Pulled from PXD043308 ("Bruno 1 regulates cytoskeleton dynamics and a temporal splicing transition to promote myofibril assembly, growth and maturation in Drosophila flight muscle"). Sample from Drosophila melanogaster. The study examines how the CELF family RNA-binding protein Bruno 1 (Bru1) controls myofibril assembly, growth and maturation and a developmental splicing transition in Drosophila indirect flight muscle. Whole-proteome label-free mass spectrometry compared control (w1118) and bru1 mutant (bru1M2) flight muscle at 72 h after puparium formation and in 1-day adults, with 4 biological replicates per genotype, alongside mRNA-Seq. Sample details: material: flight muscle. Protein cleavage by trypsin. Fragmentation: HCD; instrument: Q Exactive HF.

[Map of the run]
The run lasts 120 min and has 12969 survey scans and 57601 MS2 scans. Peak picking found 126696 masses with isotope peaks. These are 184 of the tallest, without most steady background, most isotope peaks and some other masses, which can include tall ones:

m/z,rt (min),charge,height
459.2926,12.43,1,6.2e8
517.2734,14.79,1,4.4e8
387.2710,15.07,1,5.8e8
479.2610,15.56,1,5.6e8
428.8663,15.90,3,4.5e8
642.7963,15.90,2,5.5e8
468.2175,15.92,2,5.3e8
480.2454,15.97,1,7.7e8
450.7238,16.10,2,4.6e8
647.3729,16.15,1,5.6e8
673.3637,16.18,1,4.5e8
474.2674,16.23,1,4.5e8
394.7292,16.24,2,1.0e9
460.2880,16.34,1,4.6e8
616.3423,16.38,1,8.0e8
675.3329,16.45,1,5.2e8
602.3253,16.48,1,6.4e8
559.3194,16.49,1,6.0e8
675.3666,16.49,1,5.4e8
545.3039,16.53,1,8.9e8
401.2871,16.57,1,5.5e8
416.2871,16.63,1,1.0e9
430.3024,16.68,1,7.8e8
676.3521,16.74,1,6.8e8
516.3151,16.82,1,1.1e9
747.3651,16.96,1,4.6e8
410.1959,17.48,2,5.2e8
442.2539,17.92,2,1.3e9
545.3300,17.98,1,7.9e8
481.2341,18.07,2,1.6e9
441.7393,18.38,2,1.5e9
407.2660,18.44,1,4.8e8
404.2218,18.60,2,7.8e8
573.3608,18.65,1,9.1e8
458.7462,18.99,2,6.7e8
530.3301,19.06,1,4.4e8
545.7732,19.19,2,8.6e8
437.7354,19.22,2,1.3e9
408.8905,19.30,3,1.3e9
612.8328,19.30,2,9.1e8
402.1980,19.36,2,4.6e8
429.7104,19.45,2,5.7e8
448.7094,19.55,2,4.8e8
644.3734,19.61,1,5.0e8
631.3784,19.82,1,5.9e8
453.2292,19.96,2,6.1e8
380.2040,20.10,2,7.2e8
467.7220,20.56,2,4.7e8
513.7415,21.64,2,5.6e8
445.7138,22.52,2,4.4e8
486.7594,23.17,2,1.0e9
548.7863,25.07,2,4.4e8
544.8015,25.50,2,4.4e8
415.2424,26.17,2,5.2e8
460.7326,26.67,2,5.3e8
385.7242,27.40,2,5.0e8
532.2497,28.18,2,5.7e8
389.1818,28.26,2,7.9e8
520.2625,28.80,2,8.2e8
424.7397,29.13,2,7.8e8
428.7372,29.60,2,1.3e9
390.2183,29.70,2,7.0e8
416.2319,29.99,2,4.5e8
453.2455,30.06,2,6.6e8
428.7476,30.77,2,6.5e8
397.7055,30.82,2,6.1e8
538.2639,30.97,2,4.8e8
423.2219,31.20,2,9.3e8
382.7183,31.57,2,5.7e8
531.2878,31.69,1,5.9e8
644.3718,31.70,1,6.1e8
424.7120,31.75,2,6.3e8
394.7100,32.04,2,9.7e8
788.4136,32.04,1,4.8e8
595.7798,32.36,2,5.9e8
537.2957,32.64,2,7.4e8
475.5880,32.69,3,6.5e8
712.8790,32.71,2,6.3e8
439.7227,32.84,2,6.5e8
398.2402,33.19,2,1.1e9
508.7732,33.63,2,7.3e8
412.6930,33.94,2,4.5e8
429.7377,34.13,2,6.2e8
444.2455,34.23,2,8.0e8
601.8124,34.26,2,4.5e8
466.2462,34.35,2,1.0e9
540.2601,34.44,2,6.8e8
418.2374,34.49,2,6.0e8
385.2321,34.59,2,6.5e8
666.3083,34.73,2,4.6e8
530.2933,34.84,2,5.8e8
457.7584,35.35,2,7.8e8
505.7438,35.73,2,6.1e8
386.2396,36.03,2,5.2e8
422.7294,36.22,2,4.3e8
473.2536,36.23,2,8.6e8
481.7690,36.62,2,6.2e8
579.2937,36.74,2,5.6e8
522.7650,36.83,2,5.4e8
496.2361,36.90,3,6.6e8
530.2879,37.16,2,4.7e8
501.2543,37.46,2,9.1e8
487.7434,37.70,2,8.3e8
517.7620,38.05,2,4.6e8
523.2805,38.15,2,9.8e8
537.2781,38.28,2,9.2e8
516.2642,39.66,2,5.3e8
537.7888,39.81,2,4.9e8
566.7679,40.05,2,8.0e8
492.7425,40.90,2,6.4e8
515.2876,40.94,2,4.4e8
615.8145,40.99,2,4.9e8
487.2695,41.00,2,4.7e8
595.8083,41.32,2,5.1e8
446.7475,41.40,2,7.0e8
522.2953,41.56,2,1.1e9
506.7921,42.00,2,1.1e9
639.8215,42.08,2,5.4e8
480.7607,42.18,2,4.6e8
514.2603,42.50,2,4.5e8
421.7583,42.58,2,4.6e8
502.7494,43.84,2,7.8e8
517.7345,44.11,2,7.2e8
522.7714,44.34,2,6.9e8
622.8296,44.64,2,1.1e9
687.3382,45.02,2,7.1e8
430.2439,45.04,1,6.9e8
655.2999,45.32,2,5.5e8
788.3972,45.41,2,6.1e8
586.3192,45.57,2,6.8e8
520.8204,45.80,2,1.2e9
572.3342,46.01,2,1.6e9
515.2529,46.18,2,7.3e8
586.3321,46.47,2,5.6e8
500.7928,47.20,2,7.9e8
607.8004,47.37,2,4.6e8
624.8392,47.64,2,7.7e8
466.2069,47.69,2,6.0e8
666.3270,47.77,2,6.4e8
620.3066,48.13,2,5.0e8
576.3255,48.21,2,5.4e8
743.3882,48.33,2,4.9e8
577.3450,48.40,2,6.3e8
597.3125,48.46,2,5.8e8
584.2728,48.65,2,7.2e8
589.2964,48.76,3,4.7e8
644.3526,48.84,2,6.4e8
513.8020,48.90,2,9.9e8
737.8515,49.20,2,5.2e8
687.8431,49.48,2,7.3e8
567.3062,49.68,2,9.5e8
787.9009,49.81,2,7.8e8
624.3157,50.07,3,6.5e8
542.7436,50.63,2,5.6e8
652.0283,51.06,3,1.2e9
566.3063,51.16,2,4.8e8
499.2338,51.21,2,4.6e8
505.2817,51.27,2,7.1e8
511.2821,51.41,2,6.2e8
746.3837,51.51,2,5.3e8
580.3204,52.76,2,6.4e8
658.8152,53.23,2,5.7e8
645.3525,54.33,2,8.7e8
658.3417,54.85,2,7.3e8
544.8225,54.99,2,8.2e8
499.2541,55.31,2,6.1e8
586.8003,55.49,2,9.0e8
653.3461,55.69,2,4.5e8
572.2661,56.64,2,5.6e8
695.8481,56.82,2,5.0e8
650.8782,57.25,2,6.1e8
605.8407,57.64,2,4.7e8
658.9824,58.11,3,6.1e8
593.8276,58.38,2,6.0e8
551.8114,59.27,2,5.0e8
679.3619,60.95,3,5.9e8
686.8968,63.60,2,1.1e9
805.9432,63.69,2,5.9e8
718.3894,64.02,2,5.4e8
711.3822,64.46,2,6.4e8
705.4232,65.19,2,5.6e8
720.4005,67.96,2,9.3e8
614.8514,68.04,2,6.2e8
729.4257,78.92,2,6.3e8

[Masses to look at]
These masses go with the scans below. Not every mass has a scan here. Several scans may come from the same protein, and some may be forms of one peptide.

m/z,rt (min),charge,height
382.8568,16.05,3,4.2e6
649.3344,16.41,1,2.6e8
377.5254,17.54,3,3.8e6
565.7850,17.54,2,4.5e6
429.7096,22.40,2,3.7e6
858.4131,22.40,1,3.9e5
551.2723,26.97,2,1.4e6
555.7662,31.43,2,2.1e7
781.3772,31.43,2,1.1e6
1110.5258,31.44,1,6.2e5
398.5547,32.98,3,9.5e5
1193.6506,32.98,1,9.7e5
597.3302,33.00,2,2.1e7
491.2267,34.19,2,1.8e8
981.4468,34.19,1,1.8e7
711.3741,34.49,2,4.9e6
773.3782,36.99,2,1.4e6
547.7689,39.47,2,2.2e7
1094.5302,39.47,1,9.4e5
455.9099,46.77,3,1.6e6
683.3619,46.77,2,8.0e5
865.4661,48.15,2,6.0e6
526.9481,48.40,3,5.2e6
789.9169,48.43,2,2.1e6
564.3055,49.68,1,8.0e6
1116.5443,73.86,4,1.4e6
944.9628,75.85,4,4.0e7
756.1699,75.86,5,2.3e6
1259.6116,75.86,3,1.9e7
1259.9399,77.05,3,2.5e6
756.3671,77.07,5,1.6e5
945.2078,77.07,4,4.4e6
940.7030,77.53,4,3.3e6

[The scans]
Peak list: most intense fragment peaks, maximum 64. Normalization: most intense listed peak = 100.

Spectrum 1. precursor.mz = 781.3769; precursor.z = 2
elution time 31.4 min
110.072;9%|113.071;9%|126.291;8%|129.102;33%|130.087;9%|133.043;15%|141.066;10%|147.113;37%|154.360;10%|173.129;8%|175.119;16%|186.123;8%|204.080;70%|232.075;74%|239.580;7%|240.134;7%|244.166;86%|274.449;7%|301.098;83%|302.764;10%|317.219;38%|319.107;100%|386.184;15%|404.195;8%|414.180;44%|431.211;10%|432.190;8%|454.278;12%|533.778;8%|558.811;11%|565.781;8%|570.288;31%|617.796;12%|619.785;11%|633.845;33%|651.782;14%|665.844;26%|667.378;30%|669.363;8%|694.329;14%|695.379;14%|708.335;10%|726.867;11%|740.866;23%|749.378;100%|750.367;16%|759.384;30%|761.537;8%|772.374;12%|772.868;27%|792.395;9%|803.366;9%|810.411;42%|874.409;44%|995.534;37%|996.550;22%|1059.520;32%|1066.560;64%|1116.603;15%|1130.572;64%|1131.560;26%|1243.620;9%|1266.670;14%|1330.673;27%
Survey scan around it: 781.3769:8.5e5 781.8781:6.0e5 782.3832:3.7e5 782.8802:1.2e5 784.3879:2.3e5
Assigned peaks:
mz,ion
147.113,y1 +K
317.219,y3 +GL
454.278,y4 +H
759.384,y7 +AM(+15.99)S
1059.520,y9 +K(+57.02)D
1130.572,y10 +A
565.781,y10^2+
1330.673,y12 +SI
665.844,y12^2+
232.075,b2 +C(+57.02)A
319.107,b3 +S
432.190,b4 +I
803.366,b7 +AK(+57.02)D
874.409,b8 +A
651.782,b12^2+
708.335,b13^2+ +L
129.102,y1-H2O
130.087,y1-NH3
695.379,y7-CH4SO
810.411,y8-CH4SO
995.534,y9-CH4SO
1066.560,y10-CH4SO
633.845,y12-CH4SO^2+
301.098,b3-H2O
414.180,b4-H2O
133.043,a1
204.080,a2
404.195,a4
749.378,precursor-CH4SO^2+
772.374,precursor-H2O^2+
772.868,precursor-NH3^2+
110.072,immonium H
Sequences that fit: {"C(+57.02)ASIAK(+57.02)DAM(+15.99)SHGLK": "moderate, 75%"}

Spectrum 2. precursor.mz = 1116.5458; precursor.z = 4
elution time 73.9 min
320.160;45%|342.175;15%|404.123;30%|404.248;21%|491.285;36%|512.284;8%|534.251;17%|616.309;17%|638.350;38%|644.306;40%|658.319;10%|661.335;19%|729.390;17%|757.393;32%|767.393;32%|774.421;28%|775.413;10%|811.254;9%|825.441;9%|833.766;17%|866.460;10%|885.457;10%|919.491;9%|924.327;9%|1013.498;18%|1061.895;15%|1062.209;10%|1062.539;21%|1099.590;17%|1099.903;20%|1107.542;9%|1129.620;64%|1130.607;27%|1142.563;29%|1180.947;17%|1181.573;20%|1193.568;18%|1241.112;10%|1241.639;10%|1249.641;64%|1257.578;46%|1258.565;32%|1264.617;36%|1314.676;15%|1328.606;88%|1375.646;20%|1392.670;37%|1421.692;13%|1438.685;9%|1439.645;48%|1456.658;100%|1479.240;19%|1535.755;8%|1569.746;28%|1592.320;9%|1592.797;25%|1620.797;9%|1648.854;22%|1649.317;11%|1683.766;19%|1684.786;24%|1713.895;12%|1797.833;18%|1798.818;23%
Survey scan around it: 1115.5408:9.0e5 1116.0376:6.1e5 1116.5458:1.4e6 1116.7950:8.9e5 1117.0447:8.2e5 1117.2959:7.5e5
Assigned peaks:
mz,ion
534.251,y5
1130.607,y10
825.441,y15^2+
833.766,y23^3+
1314.676,y24^2+ +E
1479.240,y27^2+ +DTL
1535.755,y28^2+ +L
1592.797,y29^2+ +N
1062.209,y29^3+
1649.317,y30^2+ +I
1099.903,y30^3+
1713.895,y31^2+ +E
404.123,b3 +NC(+57.02)E
811.254,b6 +YDE
924.327,b7 +L
1249.641,y11-H2O
1241.112,y23-H2O^2+
1241.639,y23-NH3^2+
1062.539,y29^3+ isotope
Sequences that fit: {"NC(+57.02)EYDELIEINLDTLEPHVNGPFTPDLGHPISK(+58.01)LGENSK": "very low, 35%"}

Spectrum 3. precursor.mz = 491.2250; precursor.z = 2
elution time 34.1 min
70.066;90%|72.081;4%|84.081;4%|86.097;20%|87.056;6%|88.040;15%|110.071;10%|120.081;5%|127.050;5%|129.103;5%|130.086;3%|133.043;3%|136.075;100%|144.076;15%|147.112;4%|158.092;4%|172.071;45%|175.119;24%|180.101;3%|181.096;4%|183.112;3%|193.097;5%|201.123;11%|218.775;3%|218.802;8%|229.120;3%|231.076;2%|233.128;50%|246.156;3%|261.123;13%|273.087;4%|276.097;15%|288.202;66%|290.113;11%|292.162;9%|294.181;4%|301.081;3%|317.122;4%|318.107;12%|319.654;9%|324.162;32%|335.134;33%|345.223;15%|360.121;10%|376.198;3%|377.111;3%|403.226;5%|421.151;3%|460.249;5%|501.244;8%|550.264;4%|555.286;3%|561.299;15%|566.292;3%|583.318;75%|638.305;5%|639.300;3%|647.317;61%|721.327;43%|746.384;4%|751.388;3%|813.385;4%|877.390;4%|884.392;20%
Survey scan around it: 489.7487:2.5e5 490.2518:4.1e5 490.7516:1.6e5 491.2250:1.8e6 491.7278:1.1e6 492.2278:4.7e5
Assigned peaks:
mz,ion
175.119,y1 +R
288.202,y2 +I
403.226,y3 +D
550.264,y4 +M(+15.99)
647.317,y5 +P
324.162,y5^2+
172.071,b2 +NG
335.134,b3 +Y
158.092,y1-NH3
583.318,y5-CH4SO
292.162,y5-CH4SO^2+
746.384,y6-CH4SO
317.122,b3-H2O
318.107,b3-NH3
87.056,a1
144.076,a2
233.128,int(YP-CO)
261.123,int(YP)
360.121,int(PM(+15.99)D)
70.066,immonium P
86.097,immonium L/I
88.040,immonium D
136.075,immonium Y
Sequences that fit: {"NGYPM(+15.99)DIR": "very high, 99%"}

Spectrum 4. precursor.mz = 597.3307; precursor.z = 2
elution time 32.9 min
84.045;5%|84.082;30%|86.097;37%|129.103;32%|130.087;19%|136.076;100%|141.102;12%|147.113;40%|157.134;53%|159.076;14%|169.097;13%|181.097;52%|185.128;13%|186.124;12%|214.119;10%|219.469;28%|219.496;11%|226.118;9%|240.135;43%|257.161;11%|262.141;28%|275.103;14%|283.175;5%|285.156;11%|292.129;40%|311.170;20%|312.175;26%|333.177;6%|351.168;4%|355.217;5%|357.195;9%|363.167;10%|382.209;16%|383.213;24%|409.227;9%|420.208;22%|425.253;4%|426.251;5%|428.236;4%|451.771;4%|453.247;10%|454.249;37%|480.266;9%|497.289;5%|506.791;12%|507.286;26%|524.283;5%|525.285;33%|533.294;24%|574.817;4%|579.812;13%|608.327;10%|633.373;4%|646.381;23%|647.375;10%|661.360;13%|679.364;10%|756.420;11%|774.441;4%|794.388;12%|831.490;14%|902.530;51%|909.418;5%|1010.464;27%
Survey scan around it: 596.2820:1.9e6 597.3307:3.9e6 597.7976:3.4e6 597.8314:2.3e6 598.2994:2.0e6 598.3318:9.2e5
Assigned peaks:
mz,ion
147.113,y1 +K
262.141,y2 +D
333.177,y3 +A
420.208,y4 +S
533.294,y5 +L
646.381,y6 +I
831.490,y7 +K(+57.02)
902.530,y8 +A
451.771,y8^2+
292.129,b2 +YQ
363.167,b3 +A
661.360,b5 +K(+57.02)I
774.441,b6 +L
524.283,b9^2+ +SAD
129.103,y1-H2O
130.087,y1-NH3
506.791,y9-H2O^2+
507.286,y9-NH3^2+
275.103,b2-NH3
633.373,a5
159.076,int(SA)
257.161,int(AK(+57.02))
84.045,immonium Q-NH3
84.082,immonium K-NH3
86.097,immonium L/I
136.076,immonium Y
Sequences that fit: {"YQAK(+57.02)ILSADK": "high, 90%"}

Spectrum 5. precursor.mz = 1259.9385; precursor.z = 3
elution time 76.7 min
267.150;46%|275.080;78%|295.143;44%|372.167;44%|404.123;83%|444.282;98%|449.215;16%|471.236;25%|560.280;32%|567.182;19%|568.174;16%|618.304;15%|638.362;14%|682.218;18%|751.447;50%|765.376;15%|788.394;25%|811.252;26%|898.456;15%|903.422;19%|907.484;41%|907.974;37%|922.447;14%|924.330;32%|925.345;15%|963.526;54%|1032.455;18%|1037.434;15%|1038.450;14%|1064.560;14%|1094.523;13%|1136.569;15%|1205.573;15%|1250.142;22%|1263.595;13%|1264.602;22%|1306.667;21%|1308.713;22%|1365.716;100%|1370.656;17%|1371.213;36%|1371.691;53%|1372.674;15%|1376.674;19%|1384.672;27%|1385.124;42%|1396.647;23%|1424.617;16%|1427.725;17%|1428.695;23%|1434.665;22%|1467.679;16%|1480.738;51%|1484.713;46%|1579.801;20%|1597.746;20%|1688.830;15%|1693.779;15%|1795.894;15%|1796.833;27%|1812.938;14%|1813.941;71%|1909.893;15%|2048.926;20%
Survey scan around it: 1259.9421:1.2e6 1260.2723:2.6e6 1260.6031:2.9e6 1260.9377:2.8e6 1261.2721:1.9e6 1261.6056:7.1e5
Assigned peaks:
mz,ion
444.282,y4
638.362,y6 +GH
751.447,y7 +L
963.526,y9 +PD
1064.560,y10 +T
1308.713,y12 +PF
1365.716,y13 +G
1480.738,y14 +N(+0.98)
1579.801,y15 +V
1813.941,y17 +PH
1136.569,y21^2+
1250.142,y23^2+ +NL
1306.667,y24^2+ +I
1371.213,y25^2+ +E
1427.725,y26^2+ +I
275.080,b2 +NC(+57.02)
404.123,b3 +E
567.182,b4 +Y
682.218,b5 +D
811.252,b6 +E
924.330,b7 +L
1037.434,b8 +I
1795.894,y17-H2O
898.456,y17-H2O^2+
449.215,int(PHVN(+0.98))
568.174,int(C(+57.02)EYD)
Sequences that fit: {"NC(+57.02)EYDELIEINLDTLEPHVN(+0.98)GPFTPDLGHPISK": "very high, 99%"}

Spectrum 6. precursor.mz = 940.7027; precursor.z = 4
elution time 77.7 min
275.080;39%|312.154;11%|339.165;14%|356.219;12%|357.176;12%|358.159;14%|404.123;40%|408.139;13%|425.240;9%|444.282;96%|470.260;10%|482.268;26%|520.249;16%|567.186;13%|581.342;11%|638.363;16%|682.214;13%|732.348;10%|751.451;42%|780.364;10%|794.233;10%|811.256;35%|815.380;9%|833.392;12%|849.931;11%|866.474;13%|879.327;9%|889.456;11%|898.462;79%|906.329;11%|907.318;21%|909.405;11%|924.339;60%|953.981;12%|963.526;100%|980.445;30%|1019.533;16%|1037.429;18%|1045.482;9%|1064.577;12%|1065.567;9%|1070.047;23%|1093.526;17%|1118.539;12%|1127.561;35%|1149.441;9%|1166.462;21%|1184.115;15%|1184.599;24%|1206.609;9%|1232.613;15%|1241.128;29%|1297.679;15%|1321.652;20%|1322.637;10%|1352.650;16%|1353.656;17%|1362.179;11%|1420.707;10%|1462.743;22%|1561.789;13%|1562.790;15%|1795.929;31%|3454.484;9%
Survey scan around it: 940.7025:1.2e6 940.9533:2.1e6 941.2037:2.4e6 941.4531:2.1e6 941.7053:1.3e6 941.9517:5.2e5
Compared with scan 5, the neutral mass is about 18.01 Da lighter. Recurring here: scan 5's b6, b7, b8, y4, y6, y7, y9 and y10. Shifted by that mass, divided by the ion's charge: scan 5's y14 to 1462.743, y15 to 1561.789, y17 to 1795.929, y21^2+ to 1127.561, y23^2+ to 1241.128.
Assigned peaks:
mz,ion
444.282,y4
581.342,y5 +H
638.363,y6 +G
751.451,y7 +L
866.474,y8 +D
963.526,y9 +P
482.268,y9^2+
1064.577,y10 +T
1462.743,y14
1561.789,y15 +V
849.931,y16^2+ +H
1795.929,y17 +P
898.462,y17^2+
1019.533,y19^2+ +LE
1070.047,y20^2+ +T
1127.561,y21^2+ +D
1184.115,y22^2+ +L
1241.128,y23^2+ +N
1297.679,y24^2+ +I
1362.179,y25^2+ +E
275.080,b2 +NC(+57.02)
404.123,b3 +E
567.186,b4 +Y
682.214,b5 +D
811.256,b6 +E
924.339,b7 +L
1037.429,b8 +I
1166.462,b9 +E
889.456,y17-H2O^2+
953.981,y18-H2O^2+
1232.613,y23-NH3^2+
1353.656,y25-NH3^2+
794.233,b6-NH3
906.329,b7-H2O
907.318,b7-NH3
1149.441,b9-NH3
339.165,int(EIN-H2O)
356.219,int(ELI)
357.176,int(EIN)
358.159,int(DEL)
408.139,int(EYD)
470.260,int(IEIN)
520.249,int(PDLGH)
1562.790,y15 isotope
Sequences that fit: {"NC(+57.02)EYDELIEINLDTLEPHVN(-17.03)GPFTPDLGHPISK": "moderate, 70%"}

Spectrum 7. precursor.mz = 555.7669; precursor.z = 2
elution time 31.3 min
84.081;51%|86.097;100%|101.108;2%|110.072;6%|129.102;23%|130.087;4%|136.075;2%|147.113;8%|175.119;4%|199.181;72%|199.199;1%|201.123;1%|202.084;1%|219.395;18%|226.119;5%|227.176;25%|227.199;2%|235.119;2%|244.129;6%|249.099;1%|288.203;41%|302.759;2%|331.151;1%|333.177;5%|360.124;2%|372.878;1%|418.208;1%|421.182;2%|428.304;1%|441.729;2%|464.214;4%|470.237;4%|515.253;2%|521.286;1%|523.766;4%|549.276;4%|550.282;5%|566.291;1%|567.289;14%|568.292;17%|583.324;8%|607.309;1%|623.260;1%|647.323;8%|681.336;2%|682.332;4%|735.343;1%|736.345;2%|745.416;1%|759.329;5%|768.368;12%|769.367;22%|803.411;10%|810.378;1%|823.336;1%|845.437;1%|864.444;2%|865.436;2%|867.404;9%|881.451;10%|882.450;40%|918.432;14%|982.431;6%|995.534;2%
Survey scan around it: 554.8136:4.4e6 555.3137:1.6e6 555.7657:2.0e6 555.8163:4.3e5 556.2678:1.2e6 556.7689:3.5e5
Relative to scan 3, the neutral mass is about 129.08 Da heavier. Recurring here: that scan's y1, y2 and y5. Shifted by that mass: that scan's b3 to 464.214 (b4 here).
Assigned peaks:
mz,ion
175.119,y1 +R
288.203,y2 +I
647.323,y5 +PM(+15.99)D
810.378,y6 +Y
867.404,y7 +G
982.431,y8 +N(+0.98)
244.129,b2 +KN(+0.98)
464.214,b4 +GY
823.336,b7 +PM(+15.99)D
583.324,y5-CH4SO
803.411,y7-CH4SO
918.432,y8-CH4SO
226.119,b2-H2O
759.329,b7-CH4SO
101.108,a1
523.766,precursor-CH4SO^2+
360.124,int(PM(+15.99)D)
84.081,immonium K-NH3
86.097,immonium L/I
136.075,immonium Y
Sequences that fit: {"KN(+0.98)GYPM(+15.99)DIR": "very high, 99%"}

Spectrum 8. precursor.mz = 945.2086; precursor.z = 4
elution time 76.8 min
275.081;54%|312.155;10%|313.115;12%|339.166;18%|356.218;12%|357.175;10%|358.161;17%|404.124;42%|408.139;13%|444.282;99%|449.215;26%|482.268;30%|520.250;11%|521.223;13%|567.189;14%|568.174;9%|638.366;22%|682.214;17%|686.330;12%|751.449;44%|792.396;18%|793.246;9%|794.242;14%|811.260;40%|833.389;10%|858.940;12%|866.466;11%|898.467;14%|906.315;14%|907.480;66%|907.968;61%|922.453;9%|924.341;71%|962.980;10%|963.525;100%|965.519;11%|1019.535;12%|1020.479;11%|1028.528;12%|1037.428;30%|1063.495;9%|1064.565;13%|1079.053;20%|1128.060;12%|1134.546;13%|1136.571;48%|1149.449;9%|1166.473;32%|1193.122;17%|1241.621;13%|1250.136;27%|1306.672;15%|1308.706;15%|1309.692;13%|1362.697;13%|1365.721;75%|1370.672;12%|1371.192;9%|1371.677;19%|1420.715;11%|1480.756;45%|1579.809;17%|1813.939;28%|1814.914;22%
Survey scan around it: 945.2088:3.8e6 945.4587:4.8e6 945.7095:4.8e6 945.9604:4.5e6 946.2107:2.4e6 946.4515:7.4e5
The same neutral mass as scan 5, in a different charge state and at about the same time. Recurring here: scan 5's y13, y14, y15, y17, y21^2+, y23^2+, y24^2+ and y25^2+.
Assigned peaks:
mz,ion
444.282,y4
638.366,y6 +GH
751.449,y7 +L
866.466,y8 +D
963.525,y9 +P
482.268,y9^2+
1064.565,y10 +T
1308.706,y12 +PF
1365.721,y13 +G
1480.756,y14 +N(+0.98)
1579.809,y15 +V
858.940,y16^2+ +H
1813.939,y17 +P
907.480,y17^2+
1028.528,y19^2+ +LE
1079.053,y20^2+ +T
1136.571,y21^2+ +D
1193.122,y22^2+ +L
1250.136,y23^2+ +N
1306.672,y24^2+ +I
1371.192,y25^2+ +E
275.081,b2 +NC(+57.02)
404.124,b3 +E
567.189,b4 +Y
682.214,b5 +D
811.260,b6 +E
924.341,b7 +L
1037.428,b8 +I
1166.473,b9 +E
898.467,y17-H2O^2+
962.980,y18-H2O^2+
1019.535,y19-H2O^2+
1128.060,y21-NH3^2+
1241.621,y23-NH3^2+
1362.697,y25-NH3^2+
793.246,b6-H2O
794.242,b6-NH3
1149.449,b9-NH3
339.166,int(EIN-H2O)
356.218,int(ELI)
357.175,int(EIN)
358.161,int(DEL)
408.139,int(EYD)
449.215,int(PHVN(+0.98))
520.250,int(PDLGH)
521.223,int(YDEL)
568.174,int(C(+57.02)EYD)
Sequences that fit: {"NC(+57.02)EYDELIEINLDTLEPHVN(+0.98)GPFTPDLGHPISK": "very high, 98%"}

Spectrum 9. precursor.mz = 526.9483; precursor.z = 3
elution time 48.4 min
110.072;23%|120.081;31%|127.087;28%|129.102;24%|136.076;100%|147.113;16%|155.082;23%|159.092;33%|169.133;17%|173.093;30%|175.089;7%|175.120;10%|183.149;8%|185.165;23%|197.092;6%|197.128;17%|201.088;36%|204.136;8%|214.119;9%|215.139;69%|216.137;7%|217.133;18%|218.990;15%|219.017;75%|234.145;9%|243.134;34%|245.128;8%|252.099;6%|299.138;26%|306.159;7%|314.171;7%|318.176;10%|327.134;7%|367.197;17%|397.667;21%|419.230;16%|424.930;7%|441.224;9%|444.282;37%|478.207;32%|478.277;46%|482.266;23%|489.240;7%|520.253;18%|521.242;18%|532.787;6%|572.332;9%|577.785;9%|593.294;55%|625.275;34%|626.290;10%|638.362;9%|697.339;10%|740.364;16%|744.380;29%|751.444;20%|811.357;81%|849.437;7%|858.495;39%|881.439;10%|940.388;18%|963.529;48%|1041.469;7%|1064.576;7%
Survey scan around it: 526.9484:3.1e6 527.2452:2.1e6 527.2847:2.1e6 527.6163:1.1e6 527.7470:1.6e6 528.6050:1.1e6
Relative to scan 5, the neutral mass is about 2198.97 Da lighter. Shared peaks include scan 5's y4, y6, y7, y9 and y10.
Assigned peaks:
mz,ion
147.113,y1 +K
234.145,y2 +S
444.282,y4 +PI
638.362,y6 +GH
751.444,y7 +L
963.529,y9 +PD
482.266,y9^2+
1064.576,y10 +T
532.787,y10^2+
214.119,b2 +VN
129.102,y1-H2O
216.137,y2-H2O
197.092,b2-NH3
811.357,b8-NH3
520.253,int(PDLGH)
110.072,immonium H
120.081,immonium F
Sequences that fit: {"VNGPFTPDLGHPISK": "very high, 99%"}

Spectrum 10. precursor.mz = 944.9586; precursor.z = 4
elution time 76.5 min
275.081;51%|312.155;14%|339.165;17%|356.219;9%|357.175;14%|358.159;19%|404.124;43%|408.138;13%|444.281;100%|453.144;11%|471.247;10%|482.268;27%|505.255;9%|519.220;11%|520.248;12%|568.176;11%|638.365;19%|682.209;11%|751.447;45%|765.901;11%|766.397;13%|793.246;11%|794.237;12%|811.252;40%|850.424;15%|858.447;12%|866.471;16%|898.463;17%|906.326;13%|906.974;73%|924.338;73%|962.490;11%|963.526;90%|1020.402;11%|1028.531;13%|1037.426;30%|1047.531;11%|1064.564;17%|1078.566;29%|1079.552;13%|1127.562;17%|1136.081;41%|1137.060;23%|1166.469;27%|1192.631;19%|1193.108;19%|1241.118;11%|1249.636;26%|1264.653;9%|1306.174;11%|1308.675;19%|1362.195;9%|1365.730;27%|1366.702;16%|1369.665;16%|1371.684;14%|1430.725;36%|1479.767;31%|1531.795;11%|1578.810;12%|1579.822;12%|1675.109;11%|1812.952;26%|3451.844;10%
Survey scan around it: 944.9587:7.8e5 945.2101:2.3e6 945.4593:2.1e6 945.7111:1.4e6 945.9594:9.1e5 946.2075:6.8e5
Relative to scan 5, this peptide measures about 0.99 Da lighter. The peaks in common include scan 5's b7, b8, y4, y6, y7, y9, y10 and y13. Moved by the same mass, divided by the ion's charge: scan 5's y14 to 1479.767, y15 to 1578.810, y17 to 1812.952, y21^2+ to 1136.081, y23^2+ to 1249.636.
Assigned peaks:
mz,ion
444.281,y4
638.365,y6 +GH
751.447,y7 +L
866.471,y8 +D
963.526,y9 +P
482.268,y9^2+
1064.564,y10 +T
1308.675,y12 +PF
1365.730,y13 +G
1479.767,y14 +N
1578.810,y15 +V
858.447,y16^2+ +H
1812.952,y17 +P
906.974,y17^2+
1078.566,y20^2+ +TLE
1136.081,y21^2+ +D
1192.631,y22^2+ +L
1249.636,y23^2+ +N
1306.174,y24^2+ +I
275.081,b2 +NC(+57.02)
404.124,b3 +E
682.209,b5 +YD
811.252,b6 +E
924.338,b7 +L
1037.426,b8 +I
1166.469,b9 +E
1047.531,y10-NH3
898.463,y17-NH3^2+
962.490,y18-H2O^2+
1127.562,y21-NH3^2+
1241.118,y23-NH3^2+
1362.195,y25-NH3^2+
793.246,b6-H2O
794.237,b6-NH3
906.326,b7-H2O
1020.402,b8-NH3
339.165,int(EIN-H2O)
356.219,int(ELI)
357.175,int(EIN)
358.159,int(DEL)
408.138,int(EYD)
453.144,int(C(+57.02)EY)
471.247,int(DELI)
505.255,int(PHVNG)
520.248,int(PDLGH)
1579.822,y15 isotope
Sequences that fit: {"NC(+57.02)EYDELIEINLDTLEPHVNGPFTPDLGHPISK": "very high, 99%"}

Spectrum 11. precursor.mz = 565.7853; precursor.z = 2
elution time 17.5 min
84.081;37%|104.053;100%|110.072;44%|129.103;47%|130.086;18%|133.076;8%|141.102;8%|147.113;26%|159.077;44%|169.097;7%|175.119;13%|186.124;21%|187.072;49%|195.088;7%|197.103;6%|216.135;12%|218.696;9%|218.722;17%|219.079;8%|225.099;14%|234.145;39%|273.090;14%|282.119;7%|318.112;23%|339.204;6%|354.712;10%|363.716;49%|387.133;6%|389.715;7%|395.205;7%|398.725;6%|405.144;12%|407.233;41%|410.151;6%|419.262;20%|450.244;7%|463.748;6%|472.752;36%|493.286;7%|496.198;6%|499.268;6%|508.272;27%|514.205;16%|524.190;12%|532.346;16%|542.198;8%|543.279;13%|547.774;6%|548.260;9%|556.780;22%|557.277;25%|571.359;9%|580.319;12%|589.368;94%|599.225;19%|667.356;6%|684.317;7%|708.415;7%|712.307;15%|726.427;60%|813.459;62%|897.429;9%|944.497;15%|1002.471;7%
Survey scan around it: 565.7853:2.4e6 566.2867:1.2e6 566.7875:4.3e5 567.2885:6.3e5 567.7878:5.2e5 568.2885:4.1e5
Assigned peaks:
mz,ion
147.113,y1 +K
234.145,y2 +S
419.262,y3 +K(+57.02)
532.346,y4 +L
589.368,y5 +G
726.427,y6 +H
363.716,y6^2+
813.459,y7 +S
407.233,y7^2+
944.497,y8 +M
472.752,y8^2+
508.272,y9^2+ +A
187.072,b2 +DA
318.112,b3 +M
405.144,b4 +S
542.198,b5 +H
599.225,b6 +G
712.307,b7 +L
897.429,b8 +K(+57.02)
129.103,y1-H2O
130.086,y1-NH3
216.135,y2-H2O
571.359,y5-H2O
708.415,y6-H2O
354.712,y6-H2O^2+
463.748,y8-H2O^2+
499.268,y9-H2O^2+
387.133,b4-H2O
524.190,b5-H2O
159.077,a2
514.205,a5
684.317,a7
556.780,precursor-H2O^2+
557.277,precursor-NH3^2+
195.088,int(HG)
197.103,int(SH-CO)
219.079,int(MS)
225.099,int(SH)
282.119,int(SHG)
395.205,int(SHGL)
493.286,int(HGLK(+57.02))
84.081,immonium K-NH3
104.053,immonium M
110.072,immonium H
Sequences that fit: {"DAMSHGLK(+57.02)SK": "high, 90%"}

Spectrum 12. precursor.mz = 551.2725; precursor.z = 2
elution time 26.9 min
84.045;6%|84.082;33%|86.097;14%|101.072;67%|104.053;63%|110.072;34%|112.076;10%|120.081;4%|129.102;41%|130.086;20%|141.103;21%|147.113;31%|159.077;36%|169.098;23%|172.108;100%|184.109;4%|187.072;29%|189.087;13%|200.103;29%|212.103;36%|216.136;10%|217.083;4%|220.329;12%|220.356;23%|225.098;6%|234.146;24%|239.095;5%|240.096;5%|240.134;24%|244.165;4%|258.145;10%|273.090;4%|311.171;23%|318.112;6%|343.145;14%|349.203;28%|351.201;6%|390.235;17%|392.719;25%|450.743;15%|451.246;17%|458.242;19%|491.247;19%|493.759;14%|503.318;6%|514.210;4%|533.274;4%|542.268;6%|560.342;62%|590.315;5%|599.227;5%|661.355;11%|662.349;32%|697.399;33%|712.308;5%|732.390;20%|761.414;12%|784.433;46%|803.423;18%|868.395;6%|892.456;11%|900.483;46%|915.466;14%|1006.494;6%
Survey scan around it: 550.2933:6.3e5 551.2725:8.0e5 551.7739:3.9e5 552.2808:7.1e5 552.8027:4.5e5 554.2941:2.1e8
Relative to scan 11, the neutral mass is about 29.03 Da lighter. The peaks in common include that scan's b2, b3, b6, b7, y1 and y2. Moved by the same mass: scan 11's b8 to 868.395, y3 to 390.235, y4 to 503.318, y5 to 560.342, y6 to 697.399.
Assigned peaks:
mz,ion
147.113,y1 +K
234.146,y2 +S
390.235,y3 +K(+27.99)
503.318,y4 +L
560.342,y5 +G
697.399,y6 +H
349.203,y6^2+
784.433,y7 +S
392.719,y7^2+
915.466,y8 +M
458.242,y8^2+
493.759,y9^2+ +A
187.072,b2 +DA
318.112,b3 +M
599.227,b6 +SHG
712.308,b7 +L
868.395,b8 +K(+27.99)
129.102,y1-H2O
130.086,y1-NH3
216.136,y2-H2O
159.077,a2
542.268,precursor-H2O^2+
225.098,int(SH)
84.082,immonium K-NH3
86.097,immonium L/I
104.053,immonium M
110.072,immonium H
Sequences that fit: {"DAMSHGLK(+27.99)SK": "high, 90%"}

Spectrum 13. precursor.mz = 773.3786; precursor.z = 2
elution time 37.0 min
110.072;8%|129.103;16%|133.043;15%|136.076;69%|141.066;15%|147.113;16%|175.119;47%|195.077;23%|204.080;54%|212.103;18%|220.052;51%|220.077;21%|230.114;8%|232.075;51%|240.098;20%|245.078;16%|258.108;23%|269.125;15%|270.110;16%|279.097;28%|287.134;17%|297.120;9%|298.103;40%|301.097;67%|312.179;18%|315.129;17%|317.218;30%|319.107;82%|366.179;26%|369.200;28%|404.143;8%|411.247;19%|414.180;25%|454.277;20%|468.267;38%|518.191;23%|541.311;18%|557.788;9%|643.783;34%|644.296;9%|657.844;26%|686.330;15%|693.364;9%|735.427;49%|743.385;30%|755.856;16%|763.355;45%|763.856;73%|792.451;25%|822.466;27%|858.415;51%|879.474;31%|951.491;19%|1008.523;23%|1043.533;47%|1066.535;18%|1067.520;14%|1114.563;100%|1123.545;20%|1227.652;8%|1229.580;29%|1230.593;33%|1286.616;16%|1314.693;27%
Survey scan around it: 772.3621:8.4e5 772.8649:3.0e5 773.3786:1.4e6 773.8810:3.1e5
Assigned peaks:
mz,ion
147.113,y1 +K
317.218,y3 +GL
454.277,y4 +H
541.311,y5 +S
743.385,y7 +AM
858.415,y8 +D
1043.533,y9 +K(+57.02)
1114.563,y10 +A
557.788,y10^2+
1227.652,y11 +I
1314.693,y12 +S
657.844,y12^2+
693.364,y13^2+ +A
232.075,b2 +C(+57.02)A
319.107,b3 +S
643.783,b12^2+
129.103,y1-H2O
301.097,b3-H2O
414.180,b4-H2O
133.043,a1
204.080,a2
110.072,immonium H
Sequences that fit: {"C(+57.02)ASIAK(+57.02)DAMSHGLK": "high, 90%"}

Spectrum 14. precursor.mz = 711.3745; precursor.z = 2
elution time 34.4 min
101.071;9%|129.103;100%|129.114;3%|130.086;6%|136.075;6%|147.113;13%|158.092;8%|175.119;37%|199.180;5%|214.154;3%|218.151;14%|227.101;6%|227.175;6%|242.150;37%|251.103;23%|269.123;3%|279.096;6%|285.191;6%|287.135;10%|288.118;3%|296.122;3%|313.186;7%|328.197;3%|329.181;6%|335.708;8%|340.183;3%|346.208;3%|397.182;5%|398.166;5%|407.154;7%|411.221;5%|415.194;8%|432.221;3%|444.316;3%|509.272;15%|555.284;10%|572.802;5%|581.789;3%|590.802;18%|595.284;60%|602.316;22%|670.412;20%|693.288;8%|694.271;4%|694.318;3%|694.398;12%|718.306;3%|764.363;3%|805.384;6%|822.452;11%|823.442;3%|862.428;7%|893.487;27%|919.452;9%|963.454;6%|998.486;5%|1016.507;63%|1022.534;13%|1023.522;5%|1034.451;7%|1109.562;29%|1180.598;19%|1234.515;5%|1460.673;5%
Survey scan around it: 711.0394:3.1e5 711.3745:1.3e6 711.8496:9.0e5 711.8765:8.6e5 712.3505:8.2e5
Assigned peaks:
mz,ion
147.113,y1 +K
218.151,y2 +A
346.208,y3 +Q
509.272,y4 +Y
822.452,y6 +QK(+57.02)
893.487,y7 +A
1022.534,y8 +E
1109.562,y9 +S
555.284,y9^2+
1180.598,y10 +A
590.802,y10^2+
242.150,b3 +AGI
313.186,b4 +A
129.103,y1-H2O
130.086,y1-NH3
328.197,y3-H2O
329.181,y3-NH3
101.071,a2
214.154,a3
285.191,a4
288.118,int(ASE)
136.075,immonium Y
Sequences that fit: {"AGIASEAQK(+57.02)YQAK": "moderate, 75%"}

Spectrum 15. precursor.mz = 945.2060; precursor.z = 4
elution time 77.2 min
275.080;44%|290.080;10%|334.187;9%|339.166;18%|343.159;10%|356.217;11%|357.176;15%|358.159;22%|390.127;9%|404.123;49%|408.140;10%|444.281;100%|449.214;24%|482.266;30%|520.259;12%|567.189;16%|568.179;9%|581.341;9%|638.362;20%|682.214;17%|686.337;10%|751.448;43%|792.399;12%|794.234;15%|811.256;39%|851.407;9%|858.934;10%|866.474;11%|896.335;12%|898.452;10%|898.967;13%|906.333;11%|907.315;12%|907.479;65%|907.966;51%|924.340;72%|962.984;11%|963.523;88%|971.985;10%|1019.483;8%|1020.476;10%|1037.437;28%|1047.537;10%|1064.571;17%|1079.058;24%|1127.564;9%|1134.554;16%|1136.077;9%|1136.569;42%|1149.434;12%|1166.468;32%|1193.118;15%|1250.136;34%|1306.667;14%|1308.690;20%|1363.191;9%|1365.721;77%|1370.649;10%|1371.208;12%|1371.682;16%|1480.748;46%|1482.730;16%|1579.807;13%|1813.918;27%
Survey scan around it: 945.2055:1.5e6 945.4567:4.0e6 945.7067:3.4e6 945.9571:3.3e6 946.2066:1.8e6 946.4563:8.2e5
The same neutral mass as scan 5, in a different charge state and at about the same time. Shared peaks include that scan's y13, y14, y15, y17, y21^2+, y23^2+, y24^2+ and y25^2+.
Assigned peaks:
mz,ion
444.281,y4
581.341,y5 +H
638.362,y6 +G
751.448,y7 +L
866.474,y8 +D
963.523,y9 +P
482.266,y9^2+
1064.571,y10 +T
1308.690,y12 +PF
1365.721,y13 +G
1480.748,y14 +N(+0.98)
1579.807,y15 +V
858.934,y16^2+ +H
1813.918,y17 +P
907.479,y17^2+
971.985,y18^2+ +E
1079.058,y20^2+ +TL
1136.569,y21^2+ +D
1193.118,y22^2+ +L
1250.136,y23^2+ +N
1306.667,y24^2+ +I
1371.208,y25^2+ +E
275.080,b2 +NC(+57.02)
404.123,b3 +E
567.189,b4 +Y
682.214,b5 +D
811.256,b6 +E
924.340,b7 +L
1037.437,b8 +I
1166.468,b9 +E
1047.537,y10-NH3
898.452,y17-H2O^2+
898.967,y17-NH3^2+
962.984,y18-H2O^2+
1127.564,y21-H2O^2+
794.234,b6-NH3
906.333,b7-H2O
907.315,b7-NH3
1149.434,b9-NH3
290.080,int(C(+57.02)E)
334.187,int(PHV)
339.166,int(EIN-H2O)
343.159,int(NLD)
356.217,int(ELI)
357.176,int(EIN)
358.159,int(DEL)
390.127,int(EYD-H2O)
408.140,int(EYD)
449.214,int(PHVN(+0.98))
Sequences that fit: {"NC(+57.02)EYDELIEINLDTLEPHVN(+0.98)GPFTPDLGHPISK": "very high, 99%"}

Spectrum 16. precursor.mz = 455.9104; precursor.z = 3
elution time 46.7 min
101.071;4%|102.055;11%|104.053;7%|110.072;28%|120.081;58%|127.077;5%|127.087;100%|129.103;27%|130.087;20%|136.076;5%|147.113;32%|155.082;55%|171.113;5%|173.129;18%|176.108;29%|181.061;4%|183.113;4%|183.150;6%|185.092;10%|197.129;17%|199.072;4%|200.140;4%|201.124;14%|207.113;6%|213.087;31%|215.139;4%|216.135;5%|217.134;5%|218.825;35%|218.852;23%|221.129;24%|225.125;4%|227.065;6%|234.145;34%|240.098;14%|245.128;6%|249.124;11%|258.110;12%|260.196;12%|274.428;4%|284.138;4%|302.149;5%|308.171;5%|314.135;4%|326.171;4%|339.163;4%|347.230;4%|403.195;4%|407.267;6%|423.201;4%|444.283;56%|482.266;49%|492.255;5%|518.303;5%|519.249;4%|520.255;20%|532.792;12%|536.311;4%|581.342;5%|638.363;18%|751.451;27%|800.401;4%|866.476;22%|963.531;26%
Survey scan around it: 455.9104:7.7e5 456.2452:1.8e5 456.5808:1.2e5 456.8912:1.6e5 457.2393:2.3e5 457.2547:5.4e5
Compared with scan 9, the neutral mass is about 213.11 Da lighter. Recurring here: that scan's y1, y2, y4, y6, y7, y9, y9^2+ and y10^2+.
Assigned peaks:
mz,ion
147.113,y1 +K
234.145,y2 +S
347.230,y3 +I
444.283,y4 +P
581.342,y5 +H
638.363,y6 +G
751.451,y7 +L
866.476,y8 +D
963.531,y9 +P
482.266,y9^2+
532.792,y10^2+ +T
155.082,b2 +GP
302.149,b3 +F
403.195,b4 +T
129.103,y1-H2O
130.087,y1-NH3
216.135,y2-H2O
284.138,b3-H2O
127.087,a2
171.113,int(LG)
173.129,int(IS-CO)
183.113,int(IS-H2O)
185.092,int(PD-CO)
201.124,int(IS)
213.087,int(PD)
217.134,int(PF-CO)
221.129,int(FT-CO)
245.128,int(PF)
249.124,int(FT)
308.171,int(LGH)
314.135,int(TPD)
326.171,int(PDL)
423.201,int(DLGH)
520.255,int(PDLGH)
110.072,immonium H
120.081,immonium F
Sequences that fit: {"GPFTPDLGHPISK": "very high, 99%"}

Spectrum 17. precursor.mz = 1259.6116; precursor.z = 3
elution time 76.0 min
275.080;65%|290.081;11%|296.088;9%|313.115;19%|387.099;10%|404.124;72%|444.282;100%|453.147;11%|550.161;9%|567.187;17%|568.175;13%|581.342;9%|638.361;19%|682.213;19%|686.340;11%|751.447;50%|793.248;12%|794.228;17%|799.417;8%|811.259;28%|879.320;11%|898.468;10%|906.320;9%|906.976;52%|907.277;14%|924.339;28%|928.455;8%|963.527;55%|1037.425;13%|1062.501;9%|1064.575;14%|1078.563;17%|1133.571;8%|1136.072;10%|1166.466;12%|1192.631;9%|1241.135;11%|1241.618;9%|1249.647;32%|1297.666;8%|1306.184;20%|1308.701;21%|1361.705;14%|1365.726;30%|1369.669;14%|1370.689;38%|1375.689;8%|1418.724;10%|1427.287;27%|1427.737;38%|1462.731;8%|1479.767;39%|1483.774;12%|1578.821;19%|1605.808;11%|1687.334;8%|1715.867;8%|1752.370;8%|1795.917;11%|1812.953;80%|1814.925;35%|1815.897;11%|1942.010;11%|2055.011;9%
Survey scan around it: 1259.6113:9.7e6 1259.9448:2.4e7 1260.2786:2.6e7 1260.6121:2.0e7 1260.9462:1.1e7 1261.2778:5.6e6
Same neutral mass as scan 10, at another charge and at about the same time. The peaks in common include scan 10's y15, y17, y17^2+, y20^2+, y21^2+, y22^2+, y23^2+ and y24^2+.
Assigned peaks:
mz,ion
444.282,y4
581.342,y5 +H
638.361,y6 +G
751.447,y7 +L
963.527,y9 +PD
1064.575,y10 +T
1308.701,y12 +PF
1365.726,y13 +G
1479.767,y14 +N
1578.821,y15 +V
1715.867,y16 +H
1812.953,y17 +P
906.976,y17^2+
1942.010,y18 +E
1078.563,y20^2+ +TL
1136.072,y21^2+ +D
1192.631,y22^2+ +L
1249.647,y23^2+ +N
1306.184,y24^2+ +I
1370.689,y25^2+ +E
1483.774,y27^2+ +LI
1605.808,y29^2+ +DE
1687.334,y30^2+ +Y
275.080,b2 +NC(+57.02)
404.124,b3 +E
567.187,b4 +Y
682.213,b5 +D
811.259,b6 +E
924.339,b7 +L
1037.425,b8 +I
1166.466,b9 +E
1462.731,y14-NH3
1795.917,y17-NH3
898.468,y17-NH3^2+
1241.135,y23-NH3^2+
1297.666,y24-NH3^2+
1361.705,y25-H2O^2+
1418.724,y26-NH3^2+
387.099,b3-NH3
550.161,b4-NH3
793.248,b6-H2O
794.228,b6-NH3
906.320,b7-H2O
290.081,int(C(+57.02)E)
453.147,int(C(+57.02)EY)
568.175,int(C(+57.02)EYD)
Sequences that fit: {"NC(+57.02)EYDELIEINLDTLEPHVNGPFTPDLGHPISK": "very high, 99%"}

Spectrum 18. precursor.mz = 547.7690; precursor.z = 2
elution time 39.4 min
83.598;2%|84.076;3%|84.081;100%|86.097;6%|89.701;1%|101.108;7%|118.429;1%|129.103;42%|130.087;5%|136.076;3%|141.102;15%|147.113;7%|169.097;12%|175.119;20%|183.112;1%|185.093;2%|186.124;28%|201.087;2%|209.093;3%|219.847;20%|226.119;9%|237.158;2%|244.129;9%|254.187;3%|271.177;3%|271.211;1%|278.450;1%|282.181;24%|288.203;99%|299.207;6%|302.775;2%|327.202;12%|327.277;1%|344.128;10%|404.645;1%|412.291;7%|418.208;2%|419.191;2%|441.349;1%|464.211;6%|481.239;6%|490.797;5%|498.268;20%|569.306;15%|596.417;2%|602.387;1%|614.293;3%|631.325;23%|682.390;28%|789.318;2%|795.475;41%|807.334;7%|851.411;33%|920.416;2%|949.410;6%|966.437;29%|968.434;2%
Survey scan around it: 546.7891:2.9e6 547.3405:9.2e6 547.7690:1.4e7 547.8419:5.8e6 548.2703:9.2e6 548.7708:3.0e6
Against scan 7, this peptide measures about 16.00 Da lighter. Recurring here: that scan's b2, b4, y1 and y2. Moved by the same mass: that scan's b7 to 807.334, y5 to 631.325, y7 to 851.411, y8 to 966.437.
Assigned peaks:
mz,ion
175.119,y1 +R
288.203,y2 +I
631.325,y5 +PMD
851.411,y7 +GY
966.437,y8 +N(+0.98)
244.129,b2 +KN(+0.98)
464.211,b4 +GY
807.334,b7 +PMD
920.416,b8 +I
271.177,y2-NH3
614.293,y5-NH3
949.410,y8-NH3
226.119,b2-H2O
789.318,b7-H2O
101.108,a1
344.128,int(PMD)
84.081,immonium K-NH3
86.097,immonium L/I
136.076,immonium Y
Sequences that fit: {"KN(+0.98)GYPMDIR": "very high, 99%"}

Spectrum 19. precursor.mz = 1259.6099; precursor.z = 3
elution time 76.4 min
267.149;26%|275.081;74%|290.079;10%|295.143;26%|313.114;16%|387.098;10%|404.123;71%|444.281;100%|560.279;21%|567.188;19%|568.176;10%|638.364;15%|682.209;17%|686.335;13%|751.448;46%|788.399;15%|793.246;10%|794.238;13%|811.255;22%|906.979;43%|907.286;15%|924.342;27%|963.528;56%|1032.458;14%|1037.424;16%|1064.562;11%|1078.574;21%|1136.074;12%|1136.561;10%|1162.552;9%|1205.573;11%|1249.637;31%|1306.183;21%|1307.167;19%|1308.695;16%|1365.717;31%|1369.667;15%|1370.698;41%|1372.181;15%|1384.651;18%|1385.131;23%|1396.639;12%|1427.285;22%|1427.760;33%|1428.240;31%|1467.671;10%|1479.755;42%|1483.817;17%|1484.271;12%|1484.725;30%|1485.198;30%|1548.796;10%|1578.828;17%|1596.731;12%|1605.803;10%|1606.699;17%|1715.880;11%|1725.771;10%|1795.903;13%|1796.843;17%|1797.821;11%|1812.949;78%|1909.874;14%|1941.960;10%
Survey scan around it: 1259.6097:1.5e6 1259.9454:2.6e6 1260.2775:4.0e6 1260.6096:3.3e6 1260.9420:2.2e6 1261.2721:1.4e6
The same neutral mass as scan 10, at another charge and at about the same time. Recurring here: that scan's y14, y15, y17, y17^2+, y20^2+, y21^2+, y23^2+ and y24^2+.
Assigned peaks:
mz,ion
444.281,y4
638.364,y6 +GH
751.448,y7 +L
963.528,y9 +PD
1064.562,y10 +T
1308.695,y12 +PF
1365.717,y13 +G
1479.755,y14 +N
1578.828,y15 +V
1715.880,y16 +H
1812.949,y17 +P
906.979,y17^2+
1941.960,y18 +E
1078.574,y20^2+ +TL
1136.074,y21^2+ +D
1249.637,y23^2+ +NL
1306.183,y24^2+ +I
1370.698,y25^2+ +E
1605.803,y29^2+
275.081,b2 +NC(+57.02)
404.123,b3 +E
567.188,b4 +Y
682.209,b5 +D
811.255,b6 +E
924.342,b7 +L
1037.424,b8 +I
1795.903,y17-NH3
387.098,b3-NH3
793.246,b6-H2O
794.238,b6-NH3
290.079,int(C(+57.02)E)
Sequences that fit: {"NC(+57.02)EYDELIEINLDTLEPHVNGPFTPDLGHPISK": "very high, 99%"}

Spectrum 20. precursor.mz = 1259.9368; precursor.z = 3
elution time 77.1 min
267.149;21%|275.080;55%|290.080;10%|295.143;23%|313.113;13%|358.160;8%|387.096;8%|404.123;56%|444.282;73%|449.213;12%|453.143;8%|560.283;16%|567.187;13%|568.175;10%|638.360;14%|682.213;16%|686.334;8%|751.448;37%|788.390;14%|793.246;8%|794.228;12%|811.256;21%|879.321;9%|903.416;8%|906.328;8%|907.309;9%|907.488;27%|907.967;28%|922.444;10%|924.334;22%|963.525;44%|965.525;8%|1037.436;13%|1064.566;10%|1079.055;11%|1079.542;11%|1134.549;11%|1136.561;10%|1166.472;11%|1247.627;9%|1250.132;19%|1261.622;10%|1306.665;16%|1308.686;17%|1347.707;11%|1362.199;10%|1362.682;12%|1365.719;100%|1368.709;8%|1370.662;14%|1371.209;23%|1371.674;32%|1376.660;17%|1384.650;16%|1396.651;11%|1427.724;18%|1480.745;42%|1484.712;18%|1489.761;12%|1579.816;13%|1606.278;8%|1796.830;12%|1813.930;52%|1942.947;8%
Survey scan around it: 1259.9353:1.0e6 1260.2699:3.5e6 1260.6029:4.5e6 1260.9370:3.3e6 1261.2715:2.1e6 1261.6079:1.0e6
The same precursor as scan 5 and at about the same time. Recurring here: that scan's y14, y15, y17, y21^2+, y23^2+, y24^2+, y25^2+ and y26^2+.
Assigned peaks:
mz,ion
444.282,y4
638.360,y6 +GH
751.448,y7 +L
963.525,y9 +PD
1064.566,y10 +T
1308.686,y12 +PF
1365.719,y13 +G
1480.745,y14 +N(+0.98)
1579.816,y15 +V
1813.930,y17 +PH
1942.947,y18 +E
1079.055,y20^2+ +TL
1136.561,y21^2+ +D
1250.132,y23^2+ +NL
1306.665,y24^2+ +I
1371.209,y25^2+ +E
1427.724,y26^2+ +I
275.080,b2 +NC(+57.02)
404.123,b3 +E
567.187,b4 +Y
682.213,b5 +D
811.256,b6 +E
924.334,b7 +L
1037.436,b8 +I
1166.472,b9 +E
1347.707,y13-H2O
1362.199,y25-H2O^2+
1362.682,y25-NH3^2+
387.096,b3-NH3
793.246,b6-H2O
794.228,b6-NH3
906.328,b7-H2O
907.309,b7-NH3
290.080,int(C(+57.02)E)
358.160,int(DEL)
449.213,int(PHVN(+0.98))
453.143,int(C(+57.02)EY)
Sequences that fit: {"NC(+57.02)EYDELIEINLDTLEPHVN(+0.98)GPFTPDLGHPISK": "very high, 99%"}

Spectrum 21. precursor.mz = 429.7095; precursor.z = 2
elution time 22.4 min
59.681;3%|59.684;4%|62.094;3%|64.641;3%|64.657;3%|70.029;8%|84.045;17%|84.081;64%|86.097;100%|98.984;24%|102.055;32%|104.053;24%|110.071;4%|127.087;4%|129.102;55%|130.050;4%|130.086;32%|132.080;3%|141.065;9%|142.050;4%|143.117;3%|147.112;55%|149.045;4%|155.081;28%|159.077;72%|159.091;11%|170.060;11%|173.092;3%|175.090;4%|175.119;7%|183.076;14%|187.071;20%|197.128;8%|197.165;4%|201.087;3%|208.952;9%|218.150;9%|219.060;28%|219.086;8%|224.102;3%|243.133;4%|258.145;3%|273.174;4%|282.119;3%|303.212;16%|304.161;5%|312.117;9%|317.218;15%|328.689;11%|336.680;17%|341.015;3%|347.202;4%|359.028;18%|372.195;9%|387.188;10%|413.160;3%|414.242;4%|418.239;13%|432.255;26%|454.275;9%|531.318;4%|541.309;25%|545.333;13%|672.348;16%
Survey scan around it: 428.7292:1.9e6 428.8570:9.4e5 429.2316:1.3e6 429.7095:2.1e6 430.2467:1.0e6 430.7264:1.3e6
Compared with scan 11, the neutral mass is about 272.15 Da lighter. Recurring here: scan 11's b2 and y1. Shifted by that mass, divided by the ion's charge: that scan's y5 to 317.218 (y3 here), y6 to 454.275 (y4 here), y7 to 541.309 (y5 here), y8 to 672.348 (y6 here), y8^2+ to 336.680 (y6^2+ here).
Assigned peaks:
mz,ion
147.112,y1 +K
317.218,y3 +GL
454.275,y4 +H
541.309,y5 +S
672.348,y6 +M
336.680,y6^2+
372.195,y7^2+ +A
187.071,b2 +DA
129.102,y1-H2O
130.086,y1-NH3
159.077,a2
282.119,int(SHG)
413.160,int(MSHG)
84.081,immonium K-NH3
86.097,immonium L/I
104.053,immonium M
110.071,immonium H
Sequences that fit: {"DAMSHGLK": "very high, 99%"}

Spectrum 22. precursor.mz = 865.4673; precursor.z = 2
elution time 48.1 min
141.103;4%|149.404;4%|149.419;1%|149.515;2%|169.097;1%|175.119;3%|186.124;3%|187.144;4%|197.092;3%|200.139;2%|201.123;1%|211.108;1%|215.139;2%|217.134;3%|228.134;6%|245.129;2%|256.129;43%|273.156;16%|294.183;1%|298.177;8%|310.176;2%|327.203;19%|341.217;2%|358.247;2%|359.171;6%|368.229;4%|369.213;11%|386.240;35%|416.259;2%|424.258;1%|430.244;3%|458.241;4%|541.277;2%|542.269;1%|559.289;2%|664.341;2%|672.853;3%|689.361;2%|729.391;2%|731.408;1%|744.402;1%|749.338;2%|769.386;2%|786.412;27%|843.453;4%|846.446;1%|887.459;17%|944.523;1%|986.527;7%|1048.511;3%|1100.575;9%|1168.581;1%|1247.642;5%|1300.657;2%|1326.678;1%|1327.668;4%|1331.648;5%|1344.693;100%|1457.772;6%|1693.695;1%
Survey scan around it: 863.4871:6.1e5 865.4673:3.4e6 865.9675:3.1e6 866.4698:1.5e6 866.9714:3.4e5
Assigned peaks:
mz,ion
175.119,y1 +R
416.259,y3 +QI
689.361,y6 +GSE
786.412,y7 +P
887.459,y8 +T
986.527,y9 +V
1100.575,y10 +N
1247.642,y11 +F
1344.693,y12 +P
672.853,y12^2+
1457.772,y13 +I
729.391,y13^2+
273.156,b2 +SK(+57.02)
386.240,b3 +I
744.402,b6 +PFN
944.523,b8 +VT
769.386,y7-NH3
542.269,y10-NH3^2+
1326.678,y12-H2O
1327.668,y12-NH3
664.341,y12-NH3^2+
256.129,b2-NH3
368.229,b3-H2O
369.213,b3-NH3
358.247,a3
201.123,int(VT)
217.134,int(PF-CO)
245.129,int(PF)
298.177,int(VTP)
359.171,int(PFN)
458.241,int(PFNV)
559.289,int(PFNVT)
Sequences that fit: {"SK(+57.02)IPFNVTPGSEQIR": "moderate, 70%"}

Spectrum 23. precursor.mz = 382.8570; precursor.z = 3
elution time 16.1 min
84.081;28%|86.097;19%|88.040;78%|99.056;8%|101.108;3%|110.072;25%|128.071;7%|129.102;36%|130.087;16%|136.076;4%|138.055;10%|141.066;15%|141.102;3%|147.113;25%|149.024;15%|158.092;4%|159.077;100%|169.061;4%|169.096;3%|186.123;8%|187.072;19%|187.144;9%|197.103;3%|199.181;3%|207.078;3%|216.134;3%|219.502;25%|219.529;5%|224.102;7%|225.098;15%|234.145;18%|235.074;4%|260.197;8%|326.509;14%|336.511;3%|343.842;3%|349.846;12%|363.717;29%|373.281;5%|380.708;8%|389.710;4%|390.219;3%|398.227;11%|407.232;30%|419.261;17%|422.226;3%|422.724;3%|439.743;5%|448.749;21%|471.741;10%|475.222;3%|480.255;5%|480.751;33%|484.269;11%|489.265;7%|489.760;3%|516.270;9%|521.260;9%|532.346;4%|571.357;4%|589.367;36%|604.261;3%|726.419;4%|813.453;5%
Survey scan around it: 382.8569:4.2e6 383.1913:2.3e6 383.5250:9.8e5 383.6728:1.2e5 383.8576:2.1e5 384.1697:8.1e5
Compared with scan 11, the neutral mass is about 15.99 Da heavier. The peaks in common include that scan's y2, y3, y4, y5, y6, y6^2+, y7 and y7^2+. Shifted by that mass, divided by the ion's charge: that scan's y8^2+ to 480.751, y9^2+ to 516.270.
Assigned peaks:
mz,ion
147.113,y1 +K
234.145,y2 +S
419.261,y3 +K(+57.02)
532.346,y4 +L
589.367,y5 +G
726.419,y6 +H
363.717,y6^2+
813.453,y7 +S
407.232,y7^2+
480.751,y8^2+ +M(+15.99)
516.270,y9^2+ +A
187.072,b2 +DA
129.102,y1-H2O
130.087,y1-NH3
216.134,y2-H2O
571.357,y5-H2O
398.227,y7-H2O^2+
448.749,y8-CH4SO^2+
471.741,y8-H2O^2+
484.269,y9-CH4SO^2+
169.061,b2-H2O
88.040,a1
159.077,a2
197.103,int(SH-CO)
207.078,int(M(+15.99)S-CO)
225.098,int(SH)
235.074,int(M(+15.99)S)
84.081,immonium K-NH3
86.097,immonium L/I
101.108,immonium K
110.072,immonium H
Sequences that fit: {"DAM(+15.99)SHGLK(+57.02)SK": "high, 90%"}

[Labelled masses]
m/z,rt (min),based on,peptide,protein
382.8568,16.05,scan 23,DAM(+15.99)SHGLK(+57.02)SK,mAcon1
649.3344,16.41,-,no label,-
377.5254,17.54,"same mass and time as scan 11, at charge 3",DAMSHGLK(+57.02)SK,mAcon1
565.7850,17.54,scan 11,DAMSHGLK(+57.02)SK,mAcon1
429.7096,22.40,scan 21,DAMSHGLK,mAcon1
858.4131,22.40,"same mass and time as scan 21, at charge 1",DAMSHGLK,mAcon1
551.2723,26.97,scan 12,DAMSHGLK(+27.99)SK,mAcon1
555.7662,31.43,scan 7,KN(+0.98)GYPM(+15.99)DIR,mAcon1
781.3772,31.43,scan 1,C(+57.02)ASIAK(+57.02)DAM(+15.99)SHGLK (uncertain),"mAcon1, if the peptide is right"
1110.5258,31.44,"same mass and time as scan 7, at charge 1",KN(+0.98)GYPM(+15.99)DIR,mAcon1
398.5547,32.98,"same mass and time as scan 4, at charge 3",YQAK(+57.02)ILSADK,mAcon1
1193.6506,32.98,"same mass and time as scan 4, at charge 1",YQAK(+57.02)ILSADK,mAcon1
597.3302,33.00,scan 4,YQAK(+57.02)ILSADK,mAcon1
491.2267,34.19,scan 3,NGYPM(+15.99)DIR,mAcon1
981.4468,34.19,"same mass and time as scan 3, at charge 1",NGYPM(+15.99)DIR,mAcon1
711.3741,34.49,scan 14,AGIASEAQK(+57.02)YQAK (uncertain),"mAcon1, if the peptide is right"
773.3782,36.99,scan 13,C(+57.02)ASIAK(+57.02)DAMSHGLK,mAcon1
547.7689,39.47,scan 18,KN(+0.98)GYPMDIR,mAcon1
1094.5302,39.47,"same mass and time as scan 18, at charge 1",KN(+0.98)GYPMDIR,mAcon1
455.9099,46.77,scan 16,GPFTPDLGHPISK,mAcon1
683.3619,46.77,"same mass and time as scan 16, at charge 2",GPFTPDLGHPISK,mAcon1
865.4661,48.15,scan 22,SK(+57.02)IPFNVTPGSEQIR (uncertain),"mAcon1, if the peptide is right"
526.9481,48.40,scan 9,VNGPFTPDLGHPISK,mAcon1
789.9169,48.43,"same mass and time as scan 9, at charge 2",VNGPFTPDLGHPISK,mAcon1
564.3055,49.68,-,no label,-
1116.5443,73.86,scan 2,NC(+57.02)EYDELIEINLDTLEPHVNGPFTPDLGHPISK(+58.01)LGENSK (only a guess),"mAcon1, if the peptide is right"
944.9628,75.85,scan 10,NC(+57.02)EYDELIEINLDTLEPHVNGPFTPDLGHPISK,mAcon1
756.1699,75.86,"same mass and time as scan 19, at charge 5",NC(+57.02)EYDELIEINLDTLEPHVNGPFTPDLGHPISK,mAcon1
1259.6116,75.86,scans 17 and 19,NC(+57.02)EYDELIEINLDTLEPHVNGPFTPDLGHPISK,mAcon1
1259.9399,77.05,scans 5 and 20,NC(+57.02)EYDELIEINLDTLEPHVN(+0.98)GPFTPDLGHPISK,mAcon1
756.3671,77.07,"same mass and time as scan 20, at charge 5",NC(+57.02)EYDELIEINLDTLEPHVN(+0.98)GPFTPDLGHPISK,mAcon1
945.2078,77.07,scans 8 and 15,NC(+57.02)EYDELIEINLDTLEPHVN(+0.98)GPFTPDLGHPISK,mAcon1
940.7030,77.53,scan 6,NC(+57.02)EYDELIEINLDTLEPHVN(-17.03)GPFTPDLGHPISK (uncertain),"mAcon1, if the peptide is right"

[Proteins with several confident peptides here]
- Scans 3, 4, 5, 7, 8, 9, 10, 11, 12, 13, 15, 16, 17, 18, 19, 20, 21 and 23: 9 peptides of Aconitate hydratase, mitochondrial (mAcon1, Q9VIE8). These scans cover residues 329-371, 378-386 and 404-419 of its 787 residues. Scans 1, 2, 6, 14 and 22 may belong here too.